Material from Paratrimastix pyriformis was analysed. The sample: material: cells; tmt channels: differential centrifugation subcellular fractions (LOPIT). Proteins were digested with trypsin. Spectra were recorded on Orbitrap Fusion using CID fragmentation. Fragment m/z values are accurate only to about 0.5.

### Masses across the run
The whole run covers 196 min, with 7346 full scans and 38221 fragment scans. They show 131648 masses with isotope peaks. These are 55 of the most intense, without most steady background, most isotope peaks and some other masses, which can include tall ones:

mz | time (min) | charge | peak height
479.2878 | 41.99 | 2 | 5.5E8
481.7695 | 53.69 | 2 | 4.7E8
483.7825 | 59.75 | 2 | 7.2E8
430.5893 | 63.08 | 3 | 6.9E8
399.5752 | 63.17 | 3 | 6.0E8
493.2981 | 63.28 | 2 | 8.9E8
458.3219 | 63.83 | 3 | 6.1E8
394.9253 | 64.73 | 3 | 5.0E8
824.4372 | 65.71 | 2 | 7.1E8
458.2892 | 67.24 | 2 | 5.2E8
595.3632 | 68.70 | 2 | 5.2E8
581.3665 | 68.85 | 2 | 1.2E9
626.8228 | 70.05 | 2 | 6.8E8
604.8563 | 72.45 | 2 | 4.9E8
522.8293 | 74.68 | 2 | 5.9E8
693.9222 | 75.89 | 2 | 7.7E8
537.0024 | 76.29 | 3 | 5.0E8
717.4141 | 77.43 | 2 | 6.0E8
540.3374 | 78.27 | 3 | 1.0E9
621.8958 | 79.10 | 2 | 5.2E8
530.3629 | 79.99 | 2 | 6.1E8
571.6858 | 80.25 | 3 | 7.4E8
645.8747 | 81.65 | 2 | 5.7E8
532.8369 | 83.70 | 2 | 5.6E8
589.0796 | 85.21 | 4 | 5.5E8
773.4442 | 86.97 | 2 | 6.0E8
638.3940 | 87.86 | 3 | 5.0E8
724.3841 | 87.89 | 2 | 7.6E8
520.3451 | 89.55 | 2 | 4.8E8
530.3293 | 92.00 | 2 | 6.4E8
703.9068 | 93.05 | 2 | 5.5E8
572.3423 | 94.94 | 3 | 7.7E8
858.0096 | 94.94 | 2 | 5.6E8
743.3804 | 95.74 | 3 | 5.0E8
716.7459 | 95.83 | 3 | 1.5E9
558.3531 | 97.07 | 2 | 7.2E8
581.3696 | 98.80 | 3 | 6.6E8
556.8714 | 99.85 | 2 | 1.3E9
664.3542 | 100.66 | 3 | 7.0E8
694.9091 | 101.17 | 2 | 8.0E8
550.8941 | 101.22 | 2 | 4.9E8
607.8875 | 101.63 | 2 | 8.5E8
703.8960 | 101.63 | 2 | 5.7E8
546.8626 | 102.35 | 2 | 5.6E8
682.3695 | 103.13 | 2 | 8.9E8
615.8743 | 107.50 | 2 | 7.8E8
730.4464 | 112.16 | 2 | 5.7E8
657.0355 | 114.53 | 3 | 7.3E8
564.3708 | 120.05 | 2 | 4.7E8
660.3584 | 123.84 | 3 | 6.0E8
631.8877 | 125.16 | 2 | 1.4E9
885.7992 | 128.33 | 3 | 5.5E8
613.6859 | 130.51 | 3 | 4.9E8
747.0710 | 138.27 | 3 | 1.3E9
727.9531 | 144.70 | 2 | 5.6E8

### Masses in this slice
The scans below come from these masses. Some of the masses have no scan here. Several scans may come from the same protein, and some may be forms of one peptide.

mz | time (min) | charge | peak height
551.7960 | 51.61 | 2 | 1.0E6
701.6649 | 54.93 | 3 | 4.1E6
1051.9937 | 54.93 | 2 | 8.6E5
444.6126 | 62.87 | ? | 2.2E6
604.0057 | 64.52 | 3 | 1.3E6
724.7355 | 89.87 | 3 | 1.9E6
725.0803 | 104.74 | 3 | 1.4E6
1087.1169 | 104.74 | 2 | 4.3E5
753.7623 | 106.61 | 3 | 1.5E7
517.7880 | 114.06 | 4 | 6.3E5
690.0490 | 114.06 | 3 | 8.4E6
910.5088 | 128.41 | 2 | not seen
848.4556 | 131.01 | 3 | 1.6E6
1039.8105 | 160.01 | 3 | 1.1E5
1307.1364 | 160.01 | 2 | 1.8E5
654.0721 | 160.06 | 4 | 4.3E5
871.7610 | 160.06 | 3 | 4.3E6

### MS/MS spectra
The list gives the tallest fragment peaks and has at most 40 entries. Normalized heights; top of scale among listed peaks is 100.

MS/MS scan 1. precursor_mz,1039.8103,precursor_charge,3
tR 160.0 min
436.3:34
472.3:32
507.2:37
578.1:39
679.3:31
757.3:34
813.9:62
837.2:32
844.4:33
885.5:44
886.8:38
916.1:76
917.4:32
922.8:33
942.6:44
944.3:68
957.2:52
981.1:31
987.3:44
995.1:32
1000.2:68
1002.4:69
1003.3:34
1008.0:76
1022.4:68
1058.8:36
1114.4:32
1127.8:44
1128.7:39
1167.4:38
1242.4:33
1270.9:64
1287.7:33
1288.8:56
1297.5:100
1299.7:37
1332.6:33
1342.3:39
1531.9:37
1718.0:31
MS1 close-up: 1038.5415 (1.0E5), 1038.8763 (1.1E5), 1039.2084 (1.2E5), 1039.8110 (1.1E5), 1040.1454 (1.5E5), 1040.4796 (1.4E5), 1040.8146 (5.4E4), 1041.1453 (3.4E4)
Peak labels: y3 = 436.3; y4 = 507.2; y5 = 578.1; y6 = 679.3; b6 = 885.5; b13^2 = 916.1; b14^2 = 944.3; y8 = 1002.4; y8 iso1 = 1003.3; b16^2 = 1058.8; b8 = 1127.8; b8 iso1 = 1128.7; b19^2 = 1270.9; y11 = 1287.7; b21-H2O^2 = 1332.6; b11 = 1531.9; b12 = 1718.0
Peptide: [+229.1629]-LADELNLEDEC[+57.0215]WLGDLC[+57.0215]YTAATC[+57.0215]R
Confidence: 0.90
Also possible: n/a

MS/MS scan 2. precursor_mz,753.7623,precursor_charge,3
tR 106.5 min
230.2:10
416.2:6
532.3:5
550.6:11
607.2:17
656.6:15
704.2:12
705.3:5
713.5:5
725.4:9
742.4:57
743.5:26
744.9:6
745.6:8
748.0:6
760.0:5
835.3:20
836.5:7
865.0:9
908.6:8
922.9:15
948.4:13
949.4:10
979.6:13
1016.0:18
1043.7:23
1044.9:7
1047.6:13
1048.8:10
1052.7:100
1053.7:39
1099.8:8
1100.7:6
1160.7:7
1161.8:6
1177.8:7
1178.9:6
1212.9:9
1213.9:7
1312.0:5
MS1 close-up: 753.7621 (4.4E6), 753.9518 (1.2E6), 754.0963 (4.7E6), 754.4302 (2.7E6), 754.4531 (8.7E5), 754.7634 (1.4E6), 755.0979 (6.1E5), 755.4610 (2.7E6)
Peak labels: b2 = 416.2; y5 = 532.3; y8^2 = 550.6; y9^2 = 607.2; y10^2 = 656.6; b5 or y11-H2O^2 = 704.2; y7-NH3 = 725.4; y7 = 742.4; y7 iso1 = 743.5; precursor-H2O^3 = 748.0; b6 = 835.3; b6 iso1 = 836.5; b12^2 = 865.0; y15^2 = 922.9; b7 = 948.4; b7 iso1 = 949.4; b8 = 1047.6; b8 iso1 = 1048.8; y8 = 1099.8; y8 iso1 = 1100.7; b9 = 1160.7; b9 iso1 = 1161.8; y9 = 1212.9; y9 iso1 = 1213.9; y10 = 1312.0
Peptide: [+229.1629]-GEGC[+57.0215]AMLVLK[+229.1629]PLSAAQR
Confidence: 0.99
Also possible: n/a

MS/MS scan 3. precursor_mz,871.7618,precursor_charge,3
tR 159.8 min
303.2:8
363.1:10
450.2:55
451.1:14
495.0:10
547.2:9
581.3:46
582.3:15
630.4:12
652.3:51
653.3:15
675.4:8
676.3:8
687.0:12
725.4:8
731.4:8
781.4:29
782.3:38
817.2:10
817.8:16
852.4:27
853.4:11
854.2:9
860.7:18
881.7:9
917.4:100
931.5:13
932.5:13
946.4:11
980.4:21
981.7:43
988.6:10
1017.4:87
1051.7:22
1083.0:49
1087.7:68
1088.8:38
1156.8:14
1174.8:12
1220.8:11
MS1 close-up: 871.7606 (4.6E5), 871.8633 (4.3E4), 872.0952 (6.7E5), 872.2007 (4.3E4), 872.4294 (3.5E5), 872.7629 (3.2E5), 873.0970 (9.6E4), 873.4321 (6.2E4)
Peak labels: y2 = 303.2; y3 = 450.2; y3 iso1 = 451.1; b7^2 = 495.0; y4 = 581.3; y4 iso1 = 582.3; b3 = 630.4; y5 = 652.3; y5 iso1 = 653.3; b11^2 = 725.4; b4 = 731.4; y6 = 781.4; b12^2 = 782.3; b13^2 = 817.8; y7 = 852.4; y7 iso1 = 853.4; b14^2 = 881.7; b15^2 = 917.4; b6 = 931.5; y8 = 980.4; b16^2 = 981.7; b7 = 988.6; b17^2 = 1017.4; b8 = 1087.7; b8 iso1 = 1088.8
Peptide: [+229.1629]-WTITEAGVSC[+57.0215]DLAQAEAMFQR
Confidence: 0.99
Also possible: n/a

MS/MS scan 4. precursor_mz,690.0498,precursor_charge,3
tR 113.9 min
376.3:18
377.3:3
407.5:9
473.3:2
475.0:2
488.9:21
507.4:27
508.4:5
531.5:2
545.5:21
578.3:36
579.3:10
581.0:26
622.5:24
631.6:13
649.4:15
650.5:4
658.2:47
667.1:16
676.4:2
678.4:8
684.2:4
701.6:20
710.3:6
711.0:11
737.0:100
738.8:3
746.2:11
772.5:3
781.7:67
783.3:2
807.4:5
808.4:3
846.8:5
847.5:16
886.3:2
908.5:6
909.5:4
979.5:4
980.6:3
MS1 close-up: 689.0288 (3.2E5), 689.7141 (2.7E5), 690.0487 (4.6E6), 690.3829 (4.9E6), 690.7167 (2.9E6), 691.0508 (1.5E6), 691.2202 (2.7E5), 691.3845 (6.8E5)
Peak labels: y1 = 376.3; y1 iso1 = 377.3; b5^2 = 407.5; b6^2 = 488.9; y2 = 507.4; y2 iso1 = 508.4; b7^2 = 545.5; y3 = 578.3; y3 iso1 = 579.3; b8^2 = 581.0; b9-H2O^2 = 622.5; b9^2 = 631.6; y4 = 649.4; y4 iso1 = 650.5; b10-H2O^2 = 658.2; b10^2 = 667.1; b4 = 676.4; b11-H2O^2 = 701.6; b11^2 = 710.3; b12-H2O^2 = 737.0; b12^2 = 746.2; b13-H2O^2 = 772.5; b13^2 = 781.7; y6 = 807.4; y6 iso1 = 808.4; y7 = 908.5; y7 iso1 = 909.5; y8 = 979.5; y8 iso1 = 980.6
Peptide: [+229.1629]-VAFEHYIATASAAMK[+229.1629]
Confidence: 0.99
Also possible: n/a

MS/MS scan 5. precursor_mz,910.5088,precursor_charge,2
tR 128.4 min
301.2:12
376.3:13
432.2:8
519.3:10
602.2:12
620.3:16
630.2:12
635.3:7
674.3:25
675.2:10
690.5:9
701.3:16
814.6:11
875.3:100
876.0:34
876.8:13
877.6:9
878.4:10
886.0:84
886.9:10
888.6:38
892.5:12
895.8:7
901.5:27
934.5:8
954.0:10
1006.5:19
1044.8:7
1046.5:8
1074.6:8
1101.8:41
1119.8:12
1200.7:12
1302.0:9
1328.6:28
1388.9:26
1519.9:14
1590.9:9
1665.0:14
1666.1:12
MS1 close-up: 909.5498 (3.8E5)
Peak labels: b1 = 301.2; b2 = 432.2; b3 = 519.3; b4-H2O = 602.2; b4 = 620.3; y7 or b5-H2O = 701.3; y8 = 814.6; precursor-H2O^2 = 901.5; b8 = 1006.5; y10 = 1044.8; y11 = 1101.8; b9 = 1119.8; y12 = 1200.7; y13 = 1302.0; y14 = 1388.9; y15 = 1519.9
Peptide: [+229.1629]-AMSTVGTEITGALLAR
Confidence: 0.99
Also possible: n/a

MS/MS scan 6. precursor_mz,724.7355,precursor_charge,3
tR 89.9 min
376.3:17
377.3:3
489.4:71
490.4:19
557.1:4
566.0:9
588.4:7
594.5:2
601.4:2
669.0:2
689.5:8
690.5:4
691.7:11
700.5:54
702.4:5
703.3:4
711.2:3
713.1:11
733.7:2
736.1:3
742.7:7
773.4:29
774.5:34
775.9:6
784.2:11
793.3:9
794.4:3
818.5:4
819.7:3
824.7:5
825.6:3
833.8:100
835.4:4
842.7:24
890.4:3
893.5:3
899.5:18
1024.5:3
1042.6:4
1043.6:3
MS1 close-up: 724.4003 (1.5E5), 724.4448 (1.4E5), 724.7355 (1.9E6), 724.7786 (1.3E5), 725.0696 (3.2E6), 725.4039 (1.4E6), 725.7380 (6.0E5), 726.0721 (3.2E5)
Peak labels: y1 = 376.3; y1 iso1 = 377.3; y2 = 489.4; y2 iso1 = 490.4; y8^2 = 566.0; y3 = 588.4; y9^2 = 594.5; b4 = 601.4; y4 = 689.5; y4 iso1 = 690.5; y11-H2O^2 or y11-NH3^2 = 691.7; y11^2 = 700.5; b5 = 702.4; y12^2 = 736.1; b6 = 773.4; b14^2 = 793.3; y5 = 818.5; y5 iso1 = 819.7; b15^2 or y14^2 = 842.7; b16^2 = 899.5; b9-H2O = 1024.5; b9 = 1042.6; b9 iso1 = 1043.6
Peptide: [+229.1629]-SNGLTAPN[+0.9840]GPSQETVIK[+229.1629]
Confidence: 0.95
Also possible: n/a

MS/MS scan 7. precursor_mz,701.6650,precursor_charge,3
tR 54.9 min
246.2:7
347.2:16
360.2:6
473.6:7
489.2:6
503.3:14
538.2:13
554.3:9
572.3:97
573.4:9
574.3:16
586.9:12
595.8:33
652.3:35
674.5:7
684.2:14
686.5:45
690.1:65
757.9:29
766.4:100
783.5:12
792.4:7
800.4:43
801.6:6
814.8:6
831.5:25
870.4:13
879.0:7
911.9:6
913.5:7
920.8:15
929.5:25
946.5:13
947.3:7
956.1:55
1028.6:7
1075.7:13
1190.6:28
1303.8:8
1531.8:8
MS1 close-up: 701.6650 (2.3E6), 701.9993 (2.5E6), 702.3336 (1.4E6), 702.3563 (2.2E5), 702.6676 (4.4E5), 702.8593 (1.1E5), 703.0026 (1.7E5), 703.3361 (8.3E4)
Peak labels: y2 = 246.2; y3 = 347.2; a2 = 360.2; b3 = 503.3; b8^2 = 538.2; y5-H2O = 554.3; y5 = 572.3; y5 iso1 = 573.4; b4 = 574.3; b9-H2O^2 = 586.9; b9^2 = 595.8; b10^2 = 652.3; a5 = 674.5; y6 = 686.5; b12^2 = 766.4; y7 = 800.4; b13^2 = 814.8; b6 = 831.5; b14^2 = 879.0; y8 = 913.5; b15^2 or b7-NH3 = 929.5; b7 = 946.5; b7 iso1 = 947.3; b16-H2O^2 = 956.1; y9 = 1028.6; b8 = 1075.7; b9 = 1190.6; b10 = 1303.8; b12 = 1531.8
Peptide: [+229.1629]-SADAQEDEDLNNPQTAR
Confidence: 0.99
Also possible: n/a

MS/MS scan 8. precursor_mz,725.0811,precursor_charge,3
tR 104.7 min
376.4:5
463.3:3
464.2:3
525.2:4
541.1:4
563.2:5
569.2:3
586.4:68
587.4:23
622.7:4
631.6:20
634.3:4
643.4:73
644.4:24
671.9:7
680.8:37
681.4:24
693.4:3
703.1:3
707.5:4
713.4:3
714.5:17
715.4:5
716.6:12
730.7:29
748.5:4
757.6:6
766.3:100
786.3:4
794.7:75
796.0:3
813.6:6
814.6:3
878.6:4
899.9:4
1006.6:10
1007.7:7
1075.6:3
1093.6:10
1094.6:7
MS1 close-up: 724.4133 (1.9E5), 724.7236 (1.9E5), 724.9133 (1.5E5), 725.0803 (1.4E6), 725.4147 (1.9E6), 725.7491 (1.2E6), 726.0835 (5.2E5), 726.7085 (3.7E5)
Peak labels: y1 = 376.4; y9^2 = 541.1; b3 = 563.2; y3 = 586.4; y3 iso1 = 587.4; b10^2 = 631.6; b4 = 634.3; y4 = 643.4; y4 iso1 = 644.4; b11-H2O^2 = 671.9; b11^2 = 680.8; y12^2 = 713.4; y5 = 714.5; y5 iso1 = 715.4; b12^2 = 730.7; b5 = 748.5; b13^2 = 766.3; b14^2 = 794.7; y6 = 813.6; y6 iso1 = 814.6; b7 = 1006.6; b7 iso1 = 1007.7; b8-H2O = 1075.6; b8 = 1093.6; b8 iso1 = 1094.6
Peptide: [+229.1629]-AYVANEESPAVVAGPLK[+229.1629]
Confidence: 0.99
Also possible: n/a

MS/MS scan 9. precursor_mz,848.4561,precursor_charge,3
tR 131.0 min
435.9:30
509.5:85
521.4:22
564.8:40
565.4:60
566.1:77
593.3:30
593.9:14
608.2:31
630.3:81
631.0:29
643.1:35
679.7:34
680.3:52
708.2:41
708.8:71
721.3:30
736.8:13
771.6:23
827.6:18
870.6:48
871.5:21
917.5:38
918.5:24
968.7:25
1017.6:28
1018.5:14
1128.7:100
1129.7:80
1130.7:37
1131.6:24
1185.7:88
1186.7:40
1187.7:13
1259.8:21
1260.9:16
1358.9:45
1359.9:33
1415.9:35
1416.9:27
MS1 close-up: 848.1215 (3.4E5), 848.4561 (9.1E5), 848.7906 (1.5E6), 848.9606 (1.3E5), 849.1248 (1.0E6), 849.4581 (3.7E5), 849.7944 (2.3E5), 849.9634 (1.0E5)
Peak labels: y5 = 521.4; y11^2 = 564.8; y12^2 = 593.3; y6 = 608.2; y13^2 = 643.1; b11^2 = 708.8; y7 = 721.3; b5 = 771.6; b6 = 870.6; b6 iso1 = 871.5; y9 = 917.5; y9 iso1 = 918.5; b16^2 = 968.7; b7 = 1017.6; b7 iso1 = 1018.5; y11 = 1128.7; y11 iso1 = 1129.7; y12 = 1185.7; y12 iso1 = 1186.7; b9 = 1259.8; b9 iso1 = 1260.9; b10 = 1358.9; b10 iso1 = 1359.9; b11 = 1415.9; b11 iso1 = 1416.9
Peptide: [+229.1629]-EQGVQVFIEVGPNPVLSGM[+15.9949]AAR
Confidence: 0.99
Also possible: n/a

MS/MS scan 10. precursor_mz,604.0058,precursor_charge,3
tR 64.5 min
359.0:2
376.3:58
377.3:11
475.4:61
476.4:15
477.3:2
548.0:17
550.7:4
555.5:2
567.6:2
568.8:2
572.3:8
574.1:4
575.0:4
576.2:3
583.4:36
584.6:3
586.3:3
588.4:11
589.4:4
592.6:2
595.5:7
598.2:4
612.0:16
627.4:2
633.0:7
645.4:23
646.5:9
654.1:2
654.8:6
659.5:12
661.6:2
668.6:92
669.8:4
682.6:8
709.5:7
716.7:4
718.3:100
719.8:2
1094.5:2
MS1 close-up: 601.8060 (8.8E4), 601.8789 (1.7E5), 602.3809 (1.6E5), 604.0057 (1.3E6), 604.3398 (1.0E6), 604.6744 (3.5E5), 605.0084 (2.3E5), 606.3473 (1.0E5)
Peak labels: y1 = 376.3; y2 = 475.4; y2 iso1 = 476.4; b12^2 = 548.0; b13^2 = 583.4; y3 = 588.4; y3 iso1 = 589.4; precursor-H2O^3 = 598.2; b14^2 = 612.0; y4 = 645.4; y4 iso1 = 646.5; b15-H2O^2 = 659.5; b15^2 = 668.6; y5 = 716.7; b16^2 = 718.3; b12 = 1094.5
Peptide: TNIGHTEAAAGAAGLVK[+229.1629]
Confidence: 0.90
Also possible: n/a

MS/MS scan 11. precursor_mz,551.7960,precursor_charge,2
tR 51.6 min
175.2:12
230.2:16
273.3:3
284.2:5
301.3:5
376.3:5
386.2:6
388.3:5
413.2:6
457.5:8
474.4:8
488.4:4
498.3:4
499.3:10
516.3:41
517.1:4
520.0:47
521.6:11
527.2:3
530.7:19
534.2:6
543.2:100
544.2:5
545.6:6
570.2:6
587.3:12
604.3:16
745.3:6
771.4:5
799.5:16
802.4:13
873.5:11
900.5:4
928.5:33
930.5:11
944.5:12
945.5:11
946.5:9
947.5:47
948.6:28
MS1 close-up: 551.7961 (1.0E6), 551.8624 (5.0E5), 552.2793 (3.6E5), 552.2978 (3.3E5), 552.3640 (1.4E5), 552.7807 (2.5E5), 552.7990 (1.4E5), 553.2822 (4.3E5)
Peak labels: y1 = 175.2; a1 = 273.3; b1 = 301.3; b2 = 388.3; a3 = 488.4; b3-H2O = 498.3; b3-NH3 = 499.3; b3 = 516.3; b3 iso1 = 517.1; precursor-H2O^2 = 543.2; y4-NH3 = 570.2; y4 = 587.3; a5 = 771.4; b5 = 799.5; y6 = 802.4; a6 = 900.5; b6 = 928.5
Peptide: [+229.1629]-ASQPWER
Confidence: 0.98
Also possible: n/a

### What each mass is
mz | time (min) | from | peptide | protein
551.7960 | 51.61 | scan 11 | [+229.1629]-ASQPWER | Narbonolide/10-deoxymethynolide synthase PikA1 (A0ABQ8U9J5)
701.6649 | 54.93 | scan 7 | [+229.1629]-SADAQEDEDLNNPQTAR | Narbonolide/10-deoxymethynolide synthase PikA1 (A0ABQ8U9J5)
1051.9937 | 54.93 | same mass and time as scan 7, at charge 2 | [+229.1629]-SADAQEDEDLNNPQTAR | Narbonolide/10-deoxymethynolide synthase PikA1 (A0ABQ8U9J5)
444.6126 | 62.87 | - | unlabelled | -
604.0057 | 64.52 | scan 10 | TNIGHTEAAAGAAGLVK[+229.1629] | Narbonolide/10-deoxymethynolide synthase PikA1 (A0ABQ8U9J5)
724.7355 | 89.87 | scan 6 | [+229.1629]-SNGLTAPN[+0.9840]GPSQETVIK[+229.1629] | Narbonolide/10-deoxymethynolide synthase PikA1 (A0ABQ8U9J5)
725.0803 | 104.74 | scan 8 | [+229.1629]-AYVANEESPAVVAGPLK[+229.1629] | Narbonolide/10-deoxymethynolide synthase PikA1 (A0ABQ8U9J5)
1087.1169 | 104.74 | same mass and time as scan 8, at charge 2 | [+229.1629]-AYVANEESPAVVAGPLK[+229.1629] | Narbonolide/10-deoxymethynolide synthase PikA1 (A0ABQ8U9J5)
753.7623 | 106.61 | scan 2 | [+229.1629]-GEGC[+57.0215]AMLVLK[+229.1629]PLSAAQR | Narbonolide/10-deoxymethynolide synthase PikA1 (A0ABQ8U9J5)
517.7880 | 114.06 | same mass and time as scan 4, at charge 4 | [+229.1629]-VAFEHYIATASAAMK[+229.1629] | Narbonolide/10-deoxymethynolide synthase PikA1 (A0ABQ8U9J5)
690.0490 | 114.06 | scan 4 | [+229.1629]-VAFEHYIATASAAMK[+229.1629] | Narbonolide/10-deoxymethynolide synthase PikA1 (A0ABQ8U9J5)
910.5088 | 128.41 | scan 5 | [+229.1629]-AMSTVGTEITGALLAR | Narbonolide/10-deoxymethynolide synthase PikA1 (A0ABQ8U9J5)
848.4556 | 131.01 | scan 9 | [+229.1629]-EQGVQVFIEVGPNPVLSGM[+15.9949]AAR | Narbonolide/10-deoxymethynolide synthase PikA1 (A0ABQ8U9J5)
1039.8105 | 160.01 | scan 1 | [+229.1629]-LADELNLEDEC[+57.0215]WLGDLC[+57.0215]YTAATC[+57.0215]R | Narbonolide/10-deoxymethynolide synthase PikA1 (A0ABQ8U9J5)
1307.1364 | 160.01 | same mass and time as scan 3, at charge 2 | [+229.1629]-WTITEAGVSC[+57.0215]DLAQAEAMFQR | Narbonolide/10-deoxymethynolide synthase PikA1 (A0ABQ8U9J5)
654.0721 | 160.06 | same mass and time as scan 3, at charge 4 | [+229.1629]-WTITEAGVSC[+57.0215]DLAQAEAMFQR | Narbonolide/10-deoxymethynolide synthase PikA1 (A0ABQ8U9J5)
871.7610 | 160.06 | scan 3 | [+229.1629]-WTITEAGVSC[+57.0215]DLAQAEAMFQR | Narbonolide/10-deoxymethynolide synthase PikA1 (A0ABQ8U9J5)

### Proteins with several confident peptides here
- Scans 1, 2, 3, 4, 5, 6, 7, 8, 9, 10 and 11: 11 peptides of Narbonolide/10-deoxymethynolide synthase PikA1 (PAPYR_8948, A0ABQ8U9J5). These scans cover residues 9516-9532, 9552-9568, 9622-9638, 9674-9680, 9751-9774, 9797-9813, 10102-10123, 10506-10520, 10535-10551, 10631-10646 and 10683-10703 of its 17079 residues.